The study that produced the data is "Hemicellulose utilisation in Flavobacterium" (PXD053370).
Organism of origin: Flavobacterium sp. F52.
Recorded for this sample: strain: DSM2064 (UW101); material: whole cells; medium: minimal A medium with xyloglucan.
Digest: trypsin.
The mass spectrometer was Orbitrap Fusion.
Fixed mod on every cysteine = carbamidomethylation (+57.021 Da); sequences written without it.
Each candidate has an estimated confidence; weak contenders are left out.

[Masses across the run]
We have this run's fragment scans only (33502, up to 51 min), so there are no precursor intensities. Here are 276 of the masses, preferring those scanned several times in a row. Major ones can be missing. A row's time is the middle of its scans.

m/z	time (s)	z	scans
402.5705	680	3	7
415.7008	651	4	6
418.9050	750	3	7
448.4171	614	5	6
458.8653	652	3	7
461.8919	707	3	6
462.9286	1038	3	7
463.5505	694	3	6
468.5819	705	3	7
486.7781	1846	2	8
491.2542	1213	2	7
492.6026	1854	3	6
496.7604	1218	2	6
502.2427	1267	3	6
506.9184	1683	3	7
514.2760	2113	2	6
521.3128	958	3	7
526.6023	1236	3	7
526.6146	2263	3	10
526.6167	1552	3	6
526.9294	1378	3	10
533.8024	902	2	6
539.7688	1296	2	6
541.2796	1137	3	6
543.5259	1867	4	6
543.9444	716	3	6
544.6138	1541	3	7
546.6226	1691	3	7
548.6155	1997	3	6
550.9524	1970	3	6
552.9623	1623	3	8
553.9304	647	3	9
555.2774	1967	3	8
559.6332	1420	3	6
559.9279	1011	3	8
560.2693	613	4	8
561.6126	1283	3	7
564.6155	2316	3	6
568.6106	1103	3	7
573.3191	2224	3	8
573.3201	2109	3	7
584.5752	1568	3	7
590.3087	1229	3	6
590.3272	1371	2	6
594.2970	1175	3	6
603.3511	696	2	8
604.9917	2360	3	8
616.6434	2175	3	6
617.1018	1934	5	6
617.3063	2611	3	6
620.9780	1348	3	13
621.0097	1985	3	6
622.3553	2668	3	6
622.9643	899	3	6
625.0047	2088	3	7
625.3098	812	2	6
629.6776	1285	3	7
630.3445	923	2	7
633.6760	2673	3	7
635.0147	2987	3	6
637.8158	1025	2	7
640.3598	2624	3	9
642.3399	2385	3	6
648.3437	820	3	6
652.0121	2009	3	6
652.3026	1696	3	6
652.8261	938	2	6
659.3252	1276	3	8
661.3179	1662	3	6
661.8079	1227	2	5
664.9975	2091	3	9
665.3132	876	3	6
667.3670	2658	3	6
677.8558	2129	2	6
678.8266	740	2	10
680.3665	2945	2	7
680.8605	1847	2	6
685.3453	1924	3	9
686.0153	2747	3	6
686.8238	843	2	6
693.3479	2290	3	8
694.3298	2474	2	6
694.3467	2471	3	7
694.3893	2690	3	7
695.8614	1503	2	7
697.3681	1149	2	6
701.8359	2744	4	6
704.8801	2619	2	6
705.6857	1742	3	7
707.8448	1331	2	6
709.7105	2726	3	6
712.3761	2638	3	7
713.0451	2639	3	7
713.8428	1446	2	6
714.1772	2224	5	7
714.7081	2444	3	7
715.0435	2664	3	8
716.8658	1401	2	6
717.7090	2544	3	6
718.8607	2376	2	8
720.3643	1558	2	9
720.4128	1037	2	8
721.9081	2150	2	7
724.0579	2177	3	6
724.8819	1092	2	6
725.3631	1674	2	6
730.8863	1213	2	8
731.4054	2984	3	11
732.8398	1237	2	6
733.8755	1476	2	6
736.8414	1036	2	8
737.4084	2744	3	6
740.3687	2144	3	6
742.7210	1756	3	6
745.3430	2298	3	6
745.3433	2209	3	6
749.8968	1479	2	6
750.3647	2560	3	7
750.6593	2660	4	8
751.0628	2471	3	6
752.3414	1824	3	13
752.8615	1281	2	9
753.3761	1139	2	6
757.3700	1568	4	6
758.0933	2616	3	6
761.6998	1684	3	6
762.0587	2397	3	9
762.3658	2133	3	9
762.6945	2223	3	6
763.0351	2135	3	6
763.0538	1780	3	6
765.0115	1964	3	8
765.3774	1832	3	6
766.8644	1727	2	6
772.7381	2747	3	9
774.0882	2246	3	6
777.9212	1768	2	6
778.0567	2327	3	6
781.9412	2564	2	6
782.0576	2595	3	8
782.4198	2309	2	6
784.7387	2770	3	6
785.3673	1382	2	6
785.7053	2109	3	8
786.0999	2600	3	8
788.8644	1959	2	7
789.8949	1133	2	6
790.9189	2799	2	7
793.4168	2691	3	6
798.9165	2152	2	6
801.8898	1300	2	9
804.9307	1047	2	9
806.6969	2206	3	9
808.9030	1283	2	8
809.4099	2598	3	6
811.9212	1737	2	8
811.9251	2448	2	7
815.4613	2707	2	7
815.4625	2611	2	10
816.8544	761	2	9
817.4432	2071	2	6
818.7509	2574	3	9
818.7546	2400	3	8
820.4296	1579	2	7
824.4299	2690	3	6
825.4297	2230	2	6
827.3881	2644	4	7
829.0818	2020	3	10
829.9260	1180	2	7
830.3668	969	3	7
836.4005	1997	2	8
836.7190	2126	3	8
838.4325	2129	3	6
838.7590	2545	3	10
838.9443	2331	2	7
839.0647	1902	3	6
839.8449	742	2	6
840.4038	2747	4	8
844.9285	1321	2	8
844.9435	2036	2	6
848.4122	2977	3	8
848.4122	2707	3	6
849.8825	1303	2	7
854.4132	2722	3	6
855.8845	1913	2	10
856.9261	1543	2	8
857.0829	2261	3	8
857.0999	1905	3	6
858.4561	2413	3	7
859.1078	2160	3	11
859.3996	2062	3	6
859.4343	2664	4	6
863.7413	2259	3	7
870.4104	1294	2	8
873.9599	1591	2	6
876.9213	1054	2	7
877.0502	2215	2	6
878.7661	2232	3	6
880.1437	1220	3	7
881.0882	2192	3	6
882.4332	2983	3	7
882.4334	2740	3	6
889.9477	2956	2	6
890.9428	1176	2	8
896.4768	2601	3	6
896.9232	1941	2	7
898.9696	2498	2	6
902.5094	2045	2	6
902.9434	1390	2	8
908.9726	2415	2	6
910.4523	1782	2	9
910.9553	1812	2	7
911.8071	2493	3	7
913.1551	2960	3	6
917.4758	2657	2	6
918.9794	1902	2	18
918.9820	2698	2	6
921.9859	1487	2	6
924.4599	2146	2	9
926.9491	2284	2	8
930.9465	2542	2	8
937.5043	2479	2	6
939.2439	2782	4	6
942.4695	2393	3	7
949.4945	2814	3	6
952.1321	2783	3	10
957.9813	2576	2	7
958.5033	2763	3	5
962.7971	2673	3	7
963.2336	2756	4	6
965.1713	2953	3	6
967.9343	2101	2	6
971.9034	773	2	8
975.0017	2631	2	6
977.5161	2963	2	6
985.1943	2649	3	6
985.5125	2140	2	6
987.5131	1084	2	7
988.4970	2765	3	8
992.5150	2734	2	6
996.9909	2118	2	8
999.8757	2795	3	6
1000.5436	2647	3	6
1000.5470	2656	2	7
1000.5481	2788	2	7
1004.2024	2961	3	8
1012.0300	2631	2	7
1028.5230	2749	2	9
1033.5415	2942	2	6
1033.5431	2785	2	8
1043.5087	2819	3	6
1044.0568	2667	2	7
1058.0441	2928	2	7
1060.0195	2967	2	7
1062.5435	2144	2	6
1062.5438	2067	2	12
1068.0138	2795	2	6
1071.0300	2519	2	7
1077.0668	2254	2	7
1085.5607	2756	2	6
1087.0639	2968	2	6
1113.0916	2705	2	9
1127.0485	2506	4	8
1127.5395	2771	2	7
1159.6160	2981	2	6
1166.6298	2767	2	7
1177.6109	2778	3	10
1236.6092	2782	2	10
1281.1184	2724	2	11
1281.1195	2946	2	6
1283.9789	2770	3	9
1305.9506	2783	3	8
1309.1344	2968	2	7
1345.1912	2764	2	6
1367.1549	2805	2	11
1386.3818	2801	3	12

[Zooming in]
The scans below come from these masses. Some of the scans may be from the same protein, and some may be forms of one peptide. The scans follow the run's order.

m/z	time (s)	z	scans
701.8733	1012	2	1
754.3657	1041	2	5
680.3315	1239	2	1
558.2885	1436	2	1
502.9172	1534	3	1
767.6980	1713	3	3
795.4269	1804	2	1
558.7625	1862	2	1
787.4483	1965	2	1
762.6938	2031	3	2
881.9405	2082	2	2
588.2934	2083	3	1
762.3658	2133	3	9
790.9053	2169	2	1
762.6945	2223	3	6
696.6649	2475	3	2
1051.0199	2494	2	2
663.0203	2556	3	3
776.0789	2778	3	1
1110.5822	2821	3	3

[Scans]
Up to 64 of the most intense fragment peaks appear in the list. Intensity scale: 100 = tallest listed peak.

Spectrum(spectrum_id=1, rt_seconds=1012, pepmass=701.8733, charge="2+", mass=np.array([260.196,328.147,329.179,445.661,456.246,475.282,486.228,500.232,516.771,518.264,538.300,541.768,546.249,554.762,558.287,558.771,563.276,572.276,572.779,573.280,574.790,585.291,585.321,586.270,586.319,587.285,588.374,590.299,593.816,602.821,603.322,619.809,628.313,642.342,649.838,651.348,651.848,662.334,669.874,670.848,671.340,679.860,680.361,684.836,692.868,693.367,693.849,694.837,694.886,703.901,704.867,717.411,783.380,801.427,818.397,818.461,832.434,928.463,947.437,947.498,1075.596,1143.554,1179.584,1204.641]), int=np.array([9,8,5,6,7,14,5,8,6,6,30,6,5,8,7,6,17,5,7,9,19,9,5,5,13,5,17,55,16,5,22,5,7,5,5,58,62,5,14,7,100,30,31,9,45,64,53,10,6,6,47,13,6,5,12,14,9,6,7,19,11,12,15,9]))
Candidates, best first:
1. TPEKETELSQLK | 99%
Protein: Short-chain dehydrogenase/reductase SDR (NU08_0896, A0A444W2M0, Flavobacterium anhuiense)
Peak annotations: 260.20 (y2); 328.15 (b3); 329.18 (LSQ internal); 456.25 (b4); 475.28 (y4); 538.30 (y9^2+); 563.28 (b10-H2O^2+); 572.28 (b10^2+); 585.29 (b5); 588.37 (y5); 593.82 (y10-H2O^2+); 602.82 (y10^2+); 619.81 (b11-H2O^2+); 642.34 (y11-H2O^2+); 651.35 (y11^2+); 651.85 (y11^2+ 13C); 692.87 (precursor-H2O^2+); 693.37 (precursor-NH3^2+); 717.41 (y6); 801.43 (y7-NH3); 818.46 (y7); 928.46 (b8); 947.50 (y8); 1075.60 (y9); 1143.55 (b10); 1204.64 (y10)

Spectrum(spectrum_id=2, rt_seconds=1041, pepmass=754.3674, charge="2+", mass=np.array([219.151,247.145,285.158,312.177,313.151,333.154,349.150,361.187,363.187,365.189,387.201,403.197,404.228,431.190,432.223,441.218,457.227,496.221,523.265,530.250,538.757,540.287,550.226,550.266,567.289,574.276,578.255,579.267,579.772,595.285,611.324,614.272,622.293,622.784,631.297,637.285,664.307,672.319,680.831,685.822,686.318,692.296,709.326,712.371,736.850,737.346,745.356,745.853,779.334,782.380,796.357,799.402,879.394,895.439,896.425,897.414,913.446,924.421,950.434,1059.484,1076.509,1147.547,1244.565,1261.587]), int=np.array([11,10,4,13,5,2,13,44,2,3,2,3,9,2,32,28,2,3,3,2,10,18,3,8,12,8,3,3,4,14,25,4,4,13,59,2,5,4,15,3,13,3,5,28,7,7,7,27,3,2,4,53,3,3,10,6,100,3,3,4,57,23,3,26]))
Candidates, best first:
1. FVNAYNSTAVEHR | 99%
Peak annotations: 219.15 (a2); 247.15 (b2); 312.18 (y2); 349.15 (NAY internal); 361.19 (b3); 404.23 (a4); 432.22 (b4); 441.22 (y3); 457.23 (y8^2+); 523.27 (y4-NH3); 538.76 (y9^2+); 540.29 (y4); 567.29 (a5); 574.28 (y10^2+); 578.26 (b5-NH3); 595.29 (b5); 611.32 (y5); 622.29 (y11-H2O^2+); 622.78 (y11-NH3^2+); 631.30 (y11^2+); 672.32 (y12-NH3^2+); 680.83 (y12^2+); 692.30 (b6-NH3); 709.33 (b6); 712.37 (y6); 745.36 (precursor-H2O^2+); 745.85 (precursor-NH3^2+); 779.33 (b7-NH3); 782.38 (y7-NH3); 796.36 (b7); 799.40 (y7); 879.39 (b8-H2O); 895.44 (y8-H2O); 896.43 (y8-NH3); 897.41 (b8); 913.45 (y8); 950.43 (b9-H2O); 1059.48 (y9-NH3); 1076.51 (y9); 1147.55 (y10); 1244.57 (y11-NH3); 1261.59 (y11)

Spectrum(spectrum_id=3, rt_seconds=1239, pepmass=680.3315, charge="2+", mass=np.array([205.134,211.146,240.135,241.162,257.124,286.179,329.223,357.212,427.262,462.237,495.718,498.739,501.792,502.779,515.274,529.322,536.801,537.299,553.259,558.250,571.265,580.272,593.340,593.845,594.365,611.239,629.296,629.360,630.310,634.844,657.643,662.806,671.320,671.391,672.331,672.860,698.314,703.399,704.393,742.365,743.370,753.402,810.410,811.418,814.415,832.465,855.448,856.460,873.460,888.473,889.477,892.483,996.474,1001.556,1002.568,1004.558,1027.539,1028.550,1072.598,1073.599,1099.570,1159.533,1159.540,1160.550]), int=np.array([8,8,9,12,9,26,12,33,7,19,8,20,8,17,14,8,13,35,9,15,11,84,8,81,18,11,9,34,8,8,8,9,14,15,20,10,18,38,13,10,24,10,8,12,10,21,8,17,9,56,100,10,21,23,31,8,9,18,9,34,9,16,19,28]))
Candidates, best first:
1. TVYGEGYKWEK | 99%
Peak annotations: 462.24 (y3); 498.74 (y8^2+); 571.27 (y9-H2O^2+); 580.27 (y9^2+); 671.32 (precursor-H2O^2+); 810.41 (y6); 996.47 (y8); 1159.54 (y9)
Probable second peptide in the scan: TALALGQKEDALK, charge 2, m/z 679.39; its peaks: 357.21 (b4); 703.40 (y6); 888.47 (y8); 1001.56 (y9); 1027.54 (b10); 1072.60 (y10)

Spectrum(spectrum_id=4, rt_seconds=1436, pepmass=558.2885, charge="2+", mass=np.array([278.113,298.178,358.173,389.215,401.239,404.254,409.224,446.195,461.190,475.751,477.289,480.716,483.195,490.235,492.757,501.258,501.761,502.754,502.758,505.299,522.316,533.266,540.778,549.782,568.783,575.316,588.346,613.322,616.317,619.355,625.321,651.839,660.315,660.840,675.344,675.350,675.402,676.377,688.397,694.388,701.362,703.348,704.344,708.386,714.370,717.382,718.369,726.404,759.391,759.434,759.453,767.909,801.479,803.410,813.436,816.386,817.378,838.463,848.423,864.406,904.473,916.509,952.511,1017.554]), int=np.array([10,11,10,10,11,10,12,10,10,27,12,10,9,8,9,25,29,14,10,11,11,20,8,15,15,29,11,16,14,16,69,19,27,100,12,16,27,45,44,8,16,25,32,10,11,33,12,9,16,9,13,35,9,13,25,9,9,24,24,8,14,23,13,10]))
Candidates, best first:
1. YNYGLTTVGK | 90%
Protein: Outer membrane protein beta-barrel domain-containing protein (BB050_00331, A0AAC9CWY7, Flavobacterium anhuiense)
Peak annotations: 278.11 (b2); 404.25 (y4); 505.30 (y5); 549.78 (precursor-NH3^2+); 675.40 (y7); 838.46 (y8); 952.51 (y9)

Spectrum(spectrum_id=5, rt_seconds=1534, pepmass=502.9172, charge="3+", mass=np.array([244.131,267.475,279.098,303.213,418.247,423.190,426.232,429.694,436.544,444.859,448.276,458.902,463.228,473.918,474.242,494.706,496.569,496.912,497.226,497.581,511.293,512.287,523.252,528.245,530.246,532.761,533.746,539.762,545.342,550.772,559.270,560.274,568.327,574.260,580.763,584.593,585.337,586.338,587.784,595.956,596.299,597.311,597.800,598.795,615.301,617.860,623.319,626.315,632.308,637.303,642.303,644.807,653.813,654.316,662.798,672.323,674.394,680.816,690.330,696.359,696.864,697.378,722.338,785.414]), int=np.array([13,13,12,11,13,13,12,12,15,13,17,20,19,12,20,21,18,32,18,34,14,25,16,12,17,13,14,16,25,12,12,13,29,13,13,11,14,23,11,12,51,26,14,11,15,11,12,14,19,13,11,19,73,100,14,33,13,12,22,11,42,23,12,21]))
Candidates, best first: no confident match

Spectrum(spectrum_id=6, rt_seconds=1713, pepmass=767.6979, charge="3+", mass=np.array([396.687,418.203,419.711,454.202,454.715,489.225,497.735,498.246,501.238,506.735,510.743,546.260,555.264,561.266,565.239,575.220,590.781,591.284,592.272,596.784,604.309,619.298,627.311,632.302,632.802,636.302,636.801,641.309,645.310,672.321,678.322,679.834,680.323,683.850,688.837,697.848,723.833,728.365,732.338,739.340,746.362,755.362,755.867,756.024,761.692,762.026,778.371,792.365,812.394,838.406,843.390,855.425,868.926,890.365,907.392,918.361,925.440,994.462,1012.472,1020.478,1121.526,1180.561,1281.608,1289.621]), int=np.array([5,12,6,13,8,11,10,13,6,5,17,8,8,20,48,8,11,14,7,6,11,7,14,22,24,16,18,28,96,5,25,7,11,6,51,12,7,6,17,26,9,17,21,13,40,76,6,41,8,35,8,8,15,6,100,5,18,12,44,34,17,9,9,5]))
Candidates, best first:
1. AYKDNFVSSPATIDNIM[Oxidation]NER | 99%
Peak annotations: 396.69 (y6^2+); 418.20 (y3); 419.71 (b7^2+); 454.20 (y7^2+); 454.72 (b8-NH3^2+); 497.74 (b9-H2O^2+); 501.24 (y4-CH4SO); 506.74 (b9^2+); 510.74 (y8^2+); 546.26 (b10-H2O^2+); 555.26 (b10^2+); 561.27 (y9^2+); 565.24 (y4); 590.78 (b11^2+); 591.28 (b11^2+ 13C); 592.27 (b5); 596.78 (y10^2+); 632.30 (b12-H2O^2+); 632.80 (b12-NH3^2+); 636.30 (y11-H2O^2+); 636.80 (y11-NH3^2+); 641.31 (b12^2+); 645.31 (y11^2+); 678.32 (y5); 697.85 (b13^2+); 723.83 (y13-NH3^2+); 728.37 (y6-CH4SO); 732.34 (y13^2+); 739.34 (b6); 746.36 (b14-H2O^2+); 755.36 (b14^2+); 755.87 (b14^2+ 13C); 761.69 (precursor-H2O^3+); 762.03 (precursor-NH3^3+); 792.37 (y6); 812.39 (b15^2+); 838.41 (b7); 843.39 (y7-CH4SO); 868.93 (b16^2+); 890.37 (y7-NH3); 907.39 (y7); 925.44 (b8); 994.46 (b9-H2O); 1012.47 (b9); 1020.48 (y8); 1121.53 (y9); 1180.56 (b11); 1281.61 (b12); 1289.62 (y11)

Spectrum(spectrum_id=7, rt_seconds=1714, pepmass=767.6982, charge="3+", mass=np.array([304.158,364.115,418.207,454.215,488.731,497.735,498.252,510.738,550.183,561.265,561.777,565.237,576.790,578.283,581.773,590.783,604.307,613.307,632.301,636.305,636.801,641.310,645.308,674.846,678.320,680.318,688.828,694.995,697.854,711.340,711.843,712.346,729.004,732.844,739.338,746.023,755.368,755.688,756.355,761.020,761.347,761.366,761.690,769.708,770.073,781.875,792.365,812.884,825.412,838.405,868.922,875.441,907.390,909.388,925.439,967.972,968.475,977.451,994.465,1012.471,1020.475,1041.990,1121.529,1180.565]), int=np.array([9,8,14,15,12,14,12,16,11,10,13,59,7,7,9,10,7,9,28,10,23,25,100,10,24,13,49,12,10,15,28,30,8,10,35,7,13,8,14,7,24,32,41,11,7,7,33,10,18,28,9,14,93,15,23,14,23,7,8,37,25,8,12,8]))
The same precursor as scan 6 and at about the same time. The peaks in common include scan 6's y5, y6, y7, y8, y8^2+, y9, y9^2+ and y11^2+.
Candidates, best first:
1. AYKDNFVSSPATIDNIM[Oxidation]NER | 99%
Peak annotations: 304.16 (y2); 418.21 (y3); 454.22 (b8-H2O^2+); 497.74 (b9-H2O^2+); 498.25 (PATID internal); 510.74 (y8^2+); 561.27 (y9^2+); 565.24 (y4); 581.77 (b11-H2O^2+); 590.78 (b11^2+); 613.31 (y11-CH4SO^2+); 632.30 (b12-H2O^2+); 636.31 (y11-H2O^2+); 636.80 (y11-NH3^2+); 641.31 (b12^2+); 645.31 (y11^2+); 678.32 (y5); 680.32 (y12-NH3^2+); 688.83 (y12^2+); 697.85 (b13^2+); 711.34 (a6); 739.34 (b6); 755.37 (b14^2+); 761.69 (precursor-H2O^3+); 781.88 (y14^2+); 792.37 (y6); 838.41 (b7); 868.92 (b16^2+); 907.39 (y7); 925.44 (b8); 994.47 (b9-H2O); 1012.47 (b9); 1020.48 (y8); 1121.53 (y9); 1180.57 (b11)

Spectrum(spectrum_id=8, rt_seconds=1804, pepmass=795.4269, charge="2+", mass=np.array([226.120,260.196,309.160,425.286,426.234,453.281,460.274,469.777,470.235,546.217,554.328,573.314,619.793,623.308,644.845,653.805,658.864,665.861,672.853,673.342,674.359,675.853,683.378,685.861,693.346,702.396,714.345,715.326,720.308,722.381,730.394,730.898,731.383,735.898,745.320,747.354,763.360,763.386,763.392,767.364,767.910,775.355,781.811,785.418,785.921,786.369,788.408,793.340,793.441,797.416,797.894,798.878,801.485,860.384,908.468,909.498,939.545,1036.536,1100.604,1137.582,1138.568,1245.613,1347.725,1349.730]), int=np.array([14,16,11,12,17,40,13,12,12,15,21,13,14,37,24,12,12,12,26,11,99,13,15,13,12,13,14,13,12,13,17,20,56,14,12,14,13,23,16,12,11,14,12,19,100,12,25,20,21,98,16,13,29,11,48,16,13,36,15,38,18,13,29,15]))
Candidates, best first:
1. KNPITQN[Deamidated]GYLDVVK | 99%
Peak annotations: 226.12 (b2-NH3); 425.29 (a4); 426.23 (NPIT internal); 453.28 (b4); 460.27 (y4); 554.33 (b5); 623.31 (b11^2+); 665.86 (y12-NH3^2+); 672.85 (b12^2+); 674.36 (y12^2+); 722.38 (b13^2+); 731.38 (y13^2+); 793.44 (y7); 797.42 (b7); 908.47 (y8); 1036.54 (y9); 1137.58 (y10); 1245.61 (b11); 1347.73 (y12)

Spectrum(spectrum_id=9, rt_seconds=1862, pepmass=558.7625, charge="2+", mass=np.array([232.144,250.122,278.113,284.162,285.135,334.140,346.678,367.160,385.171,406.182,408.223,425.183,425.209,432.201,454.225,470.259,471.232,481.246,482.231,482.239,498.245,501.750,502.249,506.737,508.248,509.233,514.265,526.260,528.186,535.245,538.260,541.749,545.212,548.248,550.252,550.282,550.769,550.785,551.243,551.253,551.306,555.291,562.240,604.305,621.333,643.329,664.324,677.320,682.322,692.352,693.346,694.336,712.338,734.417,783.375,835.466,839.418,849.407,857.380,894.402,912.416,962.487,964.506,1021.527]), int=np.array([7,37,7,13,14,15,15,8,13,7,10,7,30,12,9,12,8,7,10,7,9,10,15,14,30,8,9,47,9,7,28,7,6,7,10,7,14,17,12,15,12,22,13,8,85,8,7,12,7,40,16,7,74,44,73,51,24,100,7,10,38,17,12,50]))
Candidates, best first:
1. NYFHFFNK | 85%
2. something unlisted | 15%
Peak annotations: 250.12 (a2); 278.11 (b2); 346.68 (y5^2+); 408.22 (y3); 425.18 (b3); 501.75 (y7^2+); 545.21 (b4-NH3); 550.25 (precursor-NH3^2+); 555.29 (y4); 562.24 (b4); 692.35 (y5); 839.42 (y6)
Probable second peptide in the scan: GFEAWTSYR, charge 2, m/z 558.76; its peaks: 334.14 (b3); 526.26 (y4); 712.34 (y5); 783.38 (y6); 912.42 (y7)

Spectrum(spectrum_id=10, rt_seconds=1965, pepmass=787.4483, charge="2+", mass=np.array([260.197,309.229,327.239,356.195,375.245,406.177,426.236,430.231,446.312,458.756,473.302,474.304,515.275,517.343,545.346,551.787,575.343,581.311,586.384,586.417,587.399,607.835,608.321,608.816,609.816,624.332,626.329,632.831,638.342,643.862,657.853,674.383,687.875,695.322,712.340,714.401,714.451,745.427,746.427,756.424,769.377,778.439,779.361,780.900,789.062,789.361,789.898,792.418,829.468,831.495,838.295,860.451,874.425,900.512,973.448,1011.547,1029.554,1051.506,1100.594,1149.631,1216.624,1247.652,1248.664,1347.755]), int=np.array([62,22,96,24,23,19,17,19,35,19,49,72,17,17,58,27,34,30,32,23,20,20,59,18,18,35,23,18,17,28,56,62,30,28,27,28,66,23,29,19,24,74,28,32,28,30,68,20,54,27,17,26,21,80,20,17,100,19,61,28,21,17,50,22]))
Candidates, best first:
1. KVVFAEADQLNVLK | 99%
Peak annotations: 260.20 (y2); 309.23 (b3-H2O); 327.24 (b3); 446.31 (a4); 473.30 (y4); 474.30 (b4); 515.28 (y9^2+); 545.35 (b5); 586.38 (y5); 608.32 (b11^2+); 624.33 (y11^2+); 657.85 (b12^2+); 674.38 (b6); 714.40 (b13^2+); 714.45 (y6); 745.43 (b7); 778.44 (precursor-H2O^2+); 829.47 (y7); 860.45 (b8); 900.51 (y8); 1011.55 (y9-H2O); 1029.55 (y9); 1100.59 (y10); 1247.65 (y11)

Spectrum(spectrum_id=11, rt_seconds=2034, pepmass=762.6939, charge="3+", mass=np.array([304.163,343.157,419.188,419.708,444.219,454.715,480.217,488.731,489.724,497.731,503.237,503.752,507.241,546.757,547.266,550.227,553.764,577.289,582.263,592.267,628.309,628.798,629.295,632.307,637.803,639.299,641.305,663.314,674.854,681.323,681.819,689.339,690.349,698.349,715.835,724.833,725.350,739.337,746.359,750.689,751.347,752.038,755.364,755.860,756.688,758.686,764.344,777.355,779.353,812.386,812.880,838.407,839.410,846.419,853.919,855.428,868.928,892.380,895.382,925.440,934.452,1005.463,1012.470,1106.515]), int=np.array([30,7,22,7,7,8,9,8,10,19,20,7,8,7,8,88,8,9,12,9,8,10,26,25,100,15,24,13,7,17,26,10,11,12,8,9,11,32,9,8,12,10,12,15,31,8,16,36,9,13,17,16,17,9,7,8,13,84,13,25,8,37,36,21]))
Against scan 6, the neutral mass is about 15.01 Da lighter. Shared peaks include scan 6's b7, b7^2+, b8, b9, b12^2+, b14^2+, b15^2+ and b16^2+. Shifted by that mass: scan 6's y4 to 550.23, y5 to 663.31, y6 to 777.36, y7 to 892.38, y8 to 1005.46.
Candidates, best first:
1. AYKDNFVSSPATIDNIMN[Deamidated]ER | 99%
Peak annotations: 304.16 (y2); 419.19 (y3); 419.71 (b7^2+); 454.72 (b8-NH3^2+); 497.73 (b9-H2O^2+); 503.24 (y8^2+); 546.76 (b10-NH3^2+); 550.23 (y4); 553.76 (y9^2+); 582.26 (b11-NH3^2+); 592.27 (b5); 628.80 (y11-H2O^2+); 629.30 (y11-NH3^2+); 632.31 (b12-H2O^2+); 637.80 (y11^2+); 641.31 (b12^2+); 663.31 (y5); 681.32 (y12^2+); 681.82 (y12^2+ 13C); 689.34 (b13-NH3^2+); 715.84 (y13-H2O^2+); 724.83 (y13^2+); 739.34 (b6); 746.36 (b14-H2O^2+); 755.36 (b14^2+); 755.86 (b14^2+ 13C); 756.69 (precursor-H2O^3+); 777.36 (y6); 812.39 (b15^2+); 812.88 (b15^2+ 13C); 838.41 (b7); 839.41 (b7 13C); 868.93 (b16^2+); 892.38 (y7); 925.44 (b8); 934.45 (b17^2+); 1005.46 (y8); 1012.47 (b9); 1106.52 (y9)

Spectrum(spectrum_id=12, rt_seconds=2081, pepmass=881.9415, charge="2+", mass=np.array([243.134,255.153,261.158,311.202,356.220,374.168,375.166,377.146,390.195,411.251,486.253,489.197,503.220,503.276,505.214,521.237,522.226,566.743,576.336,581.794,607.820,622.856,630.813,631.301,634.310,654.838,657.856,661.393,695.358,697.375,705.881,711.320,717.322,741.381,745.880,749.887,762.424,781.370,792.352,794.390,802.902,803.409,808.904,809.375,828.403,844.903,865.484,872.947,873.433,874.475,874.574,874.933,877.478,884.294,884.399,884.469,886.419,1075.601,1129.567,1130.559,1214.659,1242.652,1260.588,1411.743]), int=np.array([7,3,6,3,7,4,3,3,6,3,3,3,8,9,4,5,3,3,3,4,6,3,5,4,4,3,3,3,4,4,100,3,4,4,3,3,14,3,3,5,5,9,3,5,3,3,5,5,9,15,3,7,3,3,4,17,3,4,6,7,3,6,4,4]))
Candidates, best first:
1. SANTFIHDNFLLENK | 99%
Peak annotations: 261.16 (y2); 356.22 (LLE internal); 374.17 (b4); 377.15 (DNF internal); 390.20 (y3); 486.25 (y4-NH3); 503.22 (b5-H2O); 503.28 (y4); 521.24 (b5); 630.81 (b11^2+); 634.31 (b6); 695.36 (y11^2+); 745.88 (y12^2+); 794.39 (y13-NH3^2+); 802.90 (y13^2+); 803.41 (y13^2+ 13C); 808.90 (b14^2+); 872.95 (precursor-H2O^2+); 873.43 (precursor-NH3^2+); 877.48 (y7); 886.42 (b8); 1129.57 (y9); 1242.65 (y10); 1260.59 (b11)

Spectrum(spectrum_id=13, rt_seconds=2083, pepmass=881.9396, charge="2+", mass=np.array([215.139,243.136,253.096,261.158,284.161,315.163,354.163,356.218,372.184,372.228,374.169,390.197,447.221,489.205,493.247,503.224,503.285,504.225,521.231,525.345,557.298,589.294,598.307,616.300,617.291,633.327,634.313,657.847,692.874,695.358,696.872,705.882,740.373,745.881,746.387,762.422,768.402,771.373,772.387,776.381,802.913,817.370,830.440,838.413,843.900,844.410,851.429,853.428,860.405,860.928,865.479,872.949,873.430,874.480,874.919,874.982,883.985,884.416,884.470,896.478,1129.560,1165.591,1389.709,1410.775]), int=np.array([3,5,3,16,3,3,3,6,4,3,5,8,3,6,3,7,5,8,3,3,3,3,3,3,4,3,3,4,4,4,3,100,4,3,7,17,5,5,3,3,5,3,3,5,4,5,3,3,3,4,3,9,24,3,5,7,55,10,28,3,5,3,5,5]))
The same precursor as scan 12 and at about the same time. Shared peaks include scan 12's b6, y2, y3, y4, y9, y11^2+, y12^2+ and y13^2+.
Candidates, best first:
1. SANTFIHDNFLLENK | 99%
Peak annotations: 261.16 (y2); 356.22 (LLE internal); 372.18 (y3-H2O); 374.17 (b4); 390.20 (y3); 503.22 (b5-H2O); 503.29 (y4); 521.23 (b5); 616.30 (b6-H2O); 617.29 (b6-NH3); 634.31 (b6); 695.36 (y11^2+); 745.88 (y12^2+); 771.37 (b7); 802.91 (y13^2+); 838.41 (y14^2+); 872.95 (precursor-H2O^2+); 873.43 (precursor-NH3^2+); 1129.56 (y9); 1389.71 (y11)

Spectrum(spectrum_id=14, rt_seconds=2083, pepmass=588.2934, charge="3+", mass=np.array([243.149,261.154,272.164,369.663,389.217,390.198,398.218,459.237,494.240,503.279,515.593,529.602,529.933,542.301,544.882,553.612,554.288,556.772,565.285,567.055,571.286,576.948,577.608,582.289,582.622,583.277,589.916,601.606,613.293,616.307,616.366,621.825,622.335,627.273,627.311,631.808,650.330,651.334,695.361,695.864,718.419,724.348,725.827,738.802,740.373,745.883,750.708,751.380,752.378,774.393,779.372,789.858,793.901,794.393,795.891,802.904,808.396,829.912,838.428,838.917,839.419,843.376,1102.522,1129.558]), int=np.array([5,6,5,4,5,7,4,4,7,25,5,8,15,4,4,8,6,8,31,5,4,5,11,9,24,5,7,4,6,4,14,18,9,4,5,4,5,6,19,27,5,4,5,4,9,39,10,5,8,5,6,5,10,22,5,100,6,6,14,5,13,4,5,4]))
The same neutral mass as scan 13, in a different charge state and at about the same time. The peaks in common include that scan's y2, y3, y4, y9, y11^2+, y12^2+, y13^2+ and y14^2+.
Candidates, best first:
1. SANTFIHDNFLLENK | 99%
Peak annotations: 261.15 (y2); 390.20 (y3); 398.22 (FIH internal); 503.28 (y4); 556.77 (y9-NH3^2+); 565.29 (y9^2+); 582.29 (precursor-H2O^3+); 582.62 (precursor-NH3^3+); 616.31 (b6-H2O); 616.37 (y5); 621.83 (y10^2+); 695.36 (y11^2+); 695.86 (y11^2+ 13C); 745.88 (y12^2+); 793.90 (y13-H2O^2+); 794.39 (y13-NH3^2+); 802.90 (y13^2+); 829.91 (y14-NH3^2+); 838.43 (y14^2+); 1129.56 (y9)

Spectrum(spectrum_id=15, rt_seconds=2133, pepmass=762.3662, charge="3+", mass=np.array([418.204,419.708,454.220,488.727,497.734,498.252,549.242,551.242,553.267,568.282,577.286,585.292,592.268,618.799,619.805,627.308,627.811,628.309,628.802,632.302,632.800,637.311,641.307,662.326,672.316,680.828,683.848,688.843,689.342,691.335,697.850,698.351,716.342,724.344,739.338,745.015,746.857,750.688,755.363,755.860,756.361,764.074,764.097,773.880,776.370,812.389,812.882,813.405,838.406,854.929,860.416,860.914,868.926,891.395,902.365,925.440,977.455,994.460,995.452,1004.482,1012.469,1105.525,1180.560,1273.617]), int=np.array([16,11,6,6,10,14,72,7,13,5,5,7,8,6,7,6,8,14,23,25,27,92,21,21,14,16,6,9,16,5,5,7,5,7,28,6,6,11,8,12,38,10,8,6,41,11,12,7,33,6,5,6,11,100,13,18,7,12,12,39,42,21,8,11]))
Against scan 11, the neutral mass is about 0.98 Da lighter. The peaks in common include that scan's b7, b7^2+, b8, b9, b12^2+, b14^2+, b15^2+ and b16^2+. Shifted by that mass: scan 11's y3 to 418.20, y4 to 549.24, y5 to 662.33, y6 to 776.37, y7 to 891.40.
Candidates, best first:
1. AYKDNFVSSPATIDNIMNER | 99%
Peak annotations: 418.20 (y3); 419.71 (b7^2+); 454.22 (b8-H2O^2+); 497.73 (b9-H2O^2+); 498.25 (PATID internal); 549.24 (y4); 553.27 (y9^2+); 592.27 (b5); 628.31 (y11-H2O^2+); 628.80 (y11-NH3^2+); 632.30 (b12-H2O^2+); 632.80 (b12-NH3^2+); 637.31 (y11^2+); 641.31 (b12^2+); 662.33 (y5); 672.32 (y12-NH3^2+); 680.83 (y12^2+); 688.84 (b13-H2O^2+); 689.34 (b13-NH3^2+); 697.85 (b13^2+); 698.35 (b13^2+ 13C); 724.34 (y13^2+); 739.34 (b6); 755.36 (b14^2+); 755.86 (b14^2+ 13C); 756.36 (precursor-H2O^3+); 773.88 (y14^2+); 776.37 (y6); 812.39 (b15^2+); 838.41 (b7); 860.42 (b16-NH3^2+); 860.91 (b16-NH3^2+ 13C); 868.93 (b16^2+); 891.40 (y7); 925.44 (b8); 994.46 (b9-H2O); 995.45 (b9-NH3); 1004.48 (y8); 1012.47 (b9); 1105.53 (y9); 1180.56 (b11); 1273.62 (y11)

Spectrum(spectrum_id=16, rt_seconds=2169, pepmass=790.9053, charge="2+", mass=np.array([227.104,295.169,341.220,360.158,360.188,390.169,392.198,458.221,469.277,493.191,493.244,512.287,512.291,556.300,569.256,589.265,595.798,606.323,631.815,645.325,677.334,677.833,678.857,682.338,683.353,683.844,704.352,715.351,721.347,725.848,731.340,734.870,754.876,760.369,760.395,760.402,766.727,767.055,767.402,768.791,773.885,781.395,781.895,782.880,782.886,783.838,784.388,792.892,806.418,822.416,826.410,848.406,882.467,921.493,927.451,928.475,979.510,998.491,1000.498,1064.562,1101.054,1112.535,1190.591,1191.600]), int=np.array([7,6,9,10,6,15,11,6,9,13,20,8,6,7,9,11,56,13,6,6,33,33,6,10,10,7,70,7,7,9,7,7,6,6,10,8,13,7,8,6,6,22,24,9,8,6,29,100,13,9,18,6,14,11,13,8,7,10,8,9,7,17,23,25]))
Candidates, best first:
1. LNLQNATGYLTMNK | 99%
Peak annotations: 341.22 (b3); 392.20 (y3); 469.28 (b4); 493.24 (y4); 606.32 (y5); 677.33 (y12^2+); 677.83 (y12^2+ 13C); 725.85 (y13-NH3^2+); 781.90 (precursor-H2O^2+); 826.41 (y7); 927.45 (y8); 998.49 (y9); 1112.54 (y10)

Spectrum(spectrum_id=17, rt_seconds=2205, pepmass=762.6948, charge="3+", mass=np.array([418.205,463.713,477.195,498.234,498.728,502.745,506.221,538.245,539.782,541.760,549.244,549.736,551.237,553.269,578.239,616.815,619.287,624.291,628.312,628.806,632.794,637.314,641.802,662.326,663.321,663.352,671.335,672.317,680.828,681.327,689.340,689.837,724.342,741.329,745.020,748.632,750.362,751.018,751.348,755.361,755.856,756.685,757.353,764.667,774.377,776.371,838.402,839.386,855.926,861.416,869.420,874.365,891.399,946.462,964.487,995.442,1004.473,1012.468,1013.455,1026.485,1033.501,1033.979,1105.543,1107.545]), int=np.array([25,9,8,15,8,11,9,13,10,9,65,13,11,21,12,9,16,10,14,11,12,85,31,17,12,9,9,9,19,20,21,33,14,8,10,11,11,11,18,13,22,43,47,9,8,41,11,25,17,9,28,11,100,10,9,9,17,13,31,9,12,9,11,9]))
Compared with scan 15, the neutral mass is about 0.99 Da heavier. Shared peaks include scan 15's y5, y6, y7, y8, y9^2+, y11^2+, y12^2+ and y13^2+. Shifted by that mass, divided by the ion's charge: scan 15's b7 to 839.39, b9 to 1013.46, b12^2+ to 641.80, b14^2+ to 755.86, b16^2+ to 869.42.
Candidates, best first:
1. AYKDN[Deamidated]FVSSPATIDNIMNER | 90%
Peak annotations: 418.21 (y3); 463.71 (b8^2+); 477.20 (DN[Deamidated]FV internal); 502.75 (y8^2+); 506.22 (KDN[Deamidated]F internal); 549.24 (y4); 553.27 (y9^2+); 628.31 (y11-H2O^2+); 628.81 (y11-NH3^2+); 632.79 (b12-H2O^2+); 637.31 (y11^2+); 641.80 (b12^2+); 662.33 (y5); 672.32 (y12-NH3^2+); 680.83 (y12^2+); 681.33 (y12^2+ 13C); 689.34 (b13-H2O^2+); 689.84 (b13-NH3^2+); 724.34 (y13^2+); 755.86 (b14^2+); 756.69 (precursor-H2O^3+); 776.37 (y6); 838.40 (y15-H2O^2+); 839.39 (b7); 869.42 (b16^2+); 874.37 (y7-NH3); 891.40 (y7); 995.44 (b9-H2O); 1004.47 (y8); 1013.46 (b9); 1026.49 (y18^2+)

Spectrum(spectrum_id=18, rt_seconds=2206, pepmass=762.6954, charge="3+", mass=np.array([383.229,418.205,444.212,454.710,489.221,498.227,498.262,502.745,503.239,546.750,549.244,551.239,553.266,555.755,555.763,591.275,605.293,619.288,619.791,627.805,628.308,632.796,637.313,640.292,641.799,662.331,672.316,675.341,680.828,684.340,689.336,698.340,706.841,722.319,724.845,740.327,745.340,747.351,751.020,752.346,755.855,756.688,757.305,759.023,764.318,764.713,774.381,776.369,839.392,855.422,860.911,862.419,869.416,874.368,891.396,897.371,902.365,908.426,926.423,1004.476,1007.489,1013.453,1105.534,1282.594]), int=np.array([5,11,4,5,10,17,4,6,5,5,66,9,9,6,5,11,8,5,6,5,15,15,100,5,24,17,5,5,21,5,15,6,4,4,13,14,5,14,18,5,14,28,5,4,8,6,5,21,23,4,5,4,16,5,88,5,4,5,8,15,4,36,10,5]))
The same precursor as scan 17 and at about the same time. Recurring here: scan 17's y5, y6, y7, y8, y8^2+, y9^2+, y11^2+ and y12^2+.
Candidates, best first:
1. AYKDN[Deamidated]FVSSPATIDNIMNER | 95%
Peak annotations: 383.23 (PATI internal); 418.21 (y3); 454.71 (b8-H2O^2+); 498.23 (b9-H2O^2+); 502.75 (y8^2+); 546.75 (b10-H2O^2+); 549.24 (y4); 553.27 (y9^2+); 555.76 (b10^2+); 591.28 (b11^2+); 628.31 (y11-H2O^2+); 632.80 (b12-H2O^2+); 637.31 (y11^2+); 641.80 (b12^2+); 662.33 (y5); 672.32 (y12-NH3^2+); 680.83 (y12^2+); 689.34 (b13-H2O^2+); 698.34 (b13^2+); 722.32 (b6-H2O); 740.33 (b6); 747.35 (b14-NH3^2+); 755.86 (b14^2+); 756.69 (precursor-H2O^3+); 776.37 (y6); 839.39 (b7); 860.91 (b16-NH3^2+); 869.42 (b16^2+); 874.37 (y7-NH3); 891.40 (y7); 926.42 (b8); 1004.48 (y8); 1013.45 (b9); 1105.53 (y9); 1282.59 (b12)

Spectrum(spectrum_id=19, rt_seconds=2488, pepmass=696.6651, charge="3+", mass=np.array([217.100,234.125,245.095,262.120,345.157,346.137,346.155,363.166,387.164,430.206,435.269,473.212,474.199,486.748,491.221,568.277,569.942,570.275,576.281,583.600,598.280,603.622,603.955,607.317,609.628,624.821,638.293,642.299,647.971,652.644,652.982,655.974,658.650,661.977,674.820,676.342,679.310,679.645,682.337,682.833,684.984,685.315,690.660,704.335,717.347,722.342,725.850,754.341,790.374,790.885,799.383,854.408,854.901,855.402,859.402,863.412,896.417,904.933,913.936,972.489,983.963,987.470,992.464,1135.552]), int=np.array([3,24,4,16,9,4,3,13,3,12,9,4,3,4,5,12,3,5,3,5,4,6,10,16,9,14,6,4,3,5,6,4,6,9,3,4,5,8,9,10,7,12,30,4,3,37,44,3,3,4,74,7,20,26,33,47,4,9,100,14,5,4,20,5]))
Candidates, best first: unidentified

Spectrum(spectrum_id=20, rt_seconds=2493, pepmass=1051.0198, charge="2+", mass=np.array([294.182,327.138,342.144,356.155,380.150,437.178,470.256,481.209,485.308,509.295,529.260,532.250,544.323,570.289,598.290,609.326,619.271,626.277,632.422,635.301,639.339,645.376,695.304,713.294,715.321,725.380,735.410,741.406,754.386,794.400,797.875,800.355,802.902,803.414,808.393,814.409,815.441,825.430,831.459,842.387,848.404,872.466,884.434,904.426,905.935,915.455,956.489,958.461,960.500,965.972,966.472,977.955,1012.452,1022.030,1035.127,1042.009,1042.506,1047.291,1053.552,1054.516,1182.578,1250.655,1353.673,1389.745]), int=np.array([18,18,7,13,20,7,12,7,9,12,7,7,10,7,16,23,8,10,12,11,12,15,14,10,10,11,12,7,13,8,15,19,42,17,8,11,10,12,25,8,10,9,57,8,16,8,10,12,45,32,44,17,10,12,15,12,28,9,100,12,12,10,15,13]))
Candidates, best first:
1. AVYYTDSTQLGAWTHLFK | 99%
Peak annotations: 294.18 (y2); 544.32 (y4); 570.29 (a5); 598.29 (b5); 645.38 (y5); 695.30 (b6-H2O); 794.40 (y14-NH3^2+); 800.36 (b7); 802.90 (y14^2+); 814.41 (y6-NH3); 831.46 (y6); 884.43 (y15^2+); 904.43 (b16^2+); 965.97 (y16^2+); 966.47 (y16^2+ 13C); 977.96 (b17^2+); 1042.01 (precursor-H2O^2+); 1042.51 (precursor-NH3^2+)

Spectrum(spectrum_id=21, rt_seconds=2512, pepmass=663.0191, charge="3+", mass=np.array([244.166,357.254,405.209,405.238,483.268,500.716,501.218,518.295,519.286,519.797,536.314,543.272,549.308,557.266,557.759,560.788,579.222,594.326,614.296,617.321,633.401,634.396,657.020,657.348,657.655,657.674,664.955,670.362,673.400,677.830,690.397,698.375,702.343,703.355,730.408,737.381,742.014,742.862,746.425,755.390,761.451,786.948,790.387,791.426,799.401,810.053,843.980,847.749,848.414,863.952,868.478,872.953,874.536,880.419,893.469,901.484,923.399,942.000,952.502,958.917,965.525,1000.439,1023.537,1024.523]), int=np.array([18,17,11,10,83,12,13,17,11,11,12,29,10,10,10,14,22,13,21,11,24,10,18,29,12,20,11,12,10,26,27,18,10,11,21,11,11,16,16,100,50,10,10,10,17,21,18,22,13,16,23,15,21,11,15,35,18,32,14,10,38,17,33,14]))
Candidates, best first:
1. NADNIDKDNLLQYIIPK | 99%
Peak annotations: 244.17 (y2); 357.25 (y3); 405.21 (LQY internal); 500.72 (b9^2+); 501.22 (b9^2+ 13C); 518.30 (LLQY internal); 557.27 (b10^2+); 633.40 (y5); 657.02 (precursor-H2O^3+); 657.35 (precursor-NH3^3+); 677.83 (b12^2+); 730.41 (y12^2+); 761.45 (y6); 786.95 (y13^2+); 843.98 (y14^2+); 863.95 (b15-NH3^2+); 874.54 (y7); 901.48 (y15^2+); 1000.44 (b9)

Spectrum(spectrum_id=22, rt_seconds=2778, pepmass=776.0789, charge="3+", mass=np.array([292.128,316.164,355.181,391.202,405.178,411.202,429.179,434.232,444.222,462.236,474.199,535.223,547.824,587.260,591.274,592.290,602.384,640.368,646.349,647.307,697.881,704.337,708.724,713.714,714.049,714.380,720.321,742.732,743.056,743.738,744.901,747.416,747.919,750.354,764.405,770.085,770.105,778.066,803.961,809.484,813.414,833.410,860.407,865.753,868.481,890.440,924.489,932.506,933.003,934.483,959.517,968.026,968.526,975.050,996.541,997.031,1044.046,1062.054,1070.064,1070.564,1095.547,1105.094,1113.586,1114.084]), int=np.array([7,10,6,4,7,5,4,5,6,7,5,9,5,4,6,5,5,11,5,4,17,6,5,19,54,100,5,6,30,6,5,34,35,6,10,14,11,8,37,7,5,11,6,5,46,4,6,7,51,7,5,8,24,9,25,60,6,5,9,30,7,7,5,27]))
Candidates, best first: no confident match

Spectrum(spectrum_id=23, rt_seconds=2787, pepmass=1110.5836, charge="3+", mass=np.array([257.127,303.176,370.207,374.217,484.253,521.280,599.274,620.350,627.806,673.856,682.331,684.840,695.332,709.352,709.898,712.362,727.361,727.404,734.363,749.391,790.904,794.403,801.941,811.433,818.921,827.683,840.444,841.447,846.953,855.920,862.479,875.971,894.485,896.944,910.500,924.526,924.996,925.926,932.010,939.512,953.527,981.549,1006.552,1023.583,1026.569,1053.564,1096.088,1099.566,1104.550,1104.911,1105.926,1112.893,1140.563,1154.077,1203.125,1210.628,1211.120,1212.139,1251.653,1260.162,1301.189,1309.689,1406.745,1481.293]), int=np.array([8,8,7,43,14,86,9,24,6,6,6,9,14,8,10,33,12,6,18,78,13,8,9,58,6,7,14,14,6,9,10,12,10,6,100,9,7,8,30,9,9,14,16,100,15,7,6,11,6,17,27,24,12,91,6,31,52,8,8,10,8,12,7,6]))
Candidates, best first:
1. GQALNDIVVLPLNATTELVNNDYIEVFAQR | 99%
Peak annotations: 257.13 (b3); 303.18 (y2); 370.21 (b4); 374.22 (y3); 484.25 (b5); 521.28 (y4); 599.27 (b6); 620.35 (y5); 627.81 (y10^2+); 684.84 (y11^2+); 695.33 (b7-NH3); 712.36 (b7); 734.36 (y12^2+); 749.39 (y6); 790.90 (y13^2+); 794.40 (b8-NH3); 811.43 (b8); 862.48 (y7); 896.94 (y15-H2O^2+); 910.50 (b9); 1006.55 (b10-NH3); 1023.58 (b10); 1104.91 (precursor-NH3^3+); 1140.56 (y9); 1154.08 (y20^2+); 1210.63 (y21^2+); 1211.12 (y21^2+ 13C); 1251.65 (y22-NH3^2+); 1260.16 (y22^2+); 1301.19 (y23-NH3^2+); 1309.69 (y23^2+)

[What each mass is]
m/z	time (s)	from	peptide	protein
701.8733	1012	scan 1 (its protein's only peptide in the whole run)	TPEKETELSQLK	Short-chain dehydrogenase/reductase SDR (A0A444W2M0) (rests on one peptide)
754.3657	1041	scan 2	FVNAYNSTAVEHR	-
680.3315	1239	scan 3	TVYGEGYKWEK	-
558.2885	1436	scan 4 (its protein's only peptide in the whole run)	YNYGLTTVGK	Outer membrane protein beta-barrel domain-containing protein (A0AAC9CWY7) (rests on one peptide)
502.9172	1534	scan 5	unknown	-
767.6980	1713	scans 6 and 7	AYKDNFVSSPATIDNIM[Oxidation]NER	-
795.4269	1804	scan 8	KNPITQN[Deamidated]GYLDVVK	-
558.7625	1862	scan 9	NYFHFFNK	-
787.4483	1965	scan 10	KVVFAEADQLNVLK	-
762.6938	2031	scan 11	AYKDNFVSSPATIDNIMN[Deamidated]ER	-
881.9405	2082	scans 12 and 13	SANTFIHDNFLLENK	-
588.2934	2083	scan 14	SANTFIHDNFLLENK	-
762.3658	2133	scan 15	AYKDNFVSSPATIDNIMNER	-
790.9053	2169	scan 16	LNLQNATGYLTMNK	-
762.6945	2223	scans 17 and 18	AYKDN[Deamidated]FVSSPATIDNIMNER	-
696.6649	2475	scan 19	unknown	-
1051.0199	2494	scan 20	AVYYTDSTQLGAWTHLFK	-
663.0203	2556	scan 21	NADNIDKDNLLQYIIPK	-
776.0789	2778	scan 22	unknown	-
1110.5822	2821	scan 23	GQALNDIVVLPLNATTELVNNDYIEVFAQR	-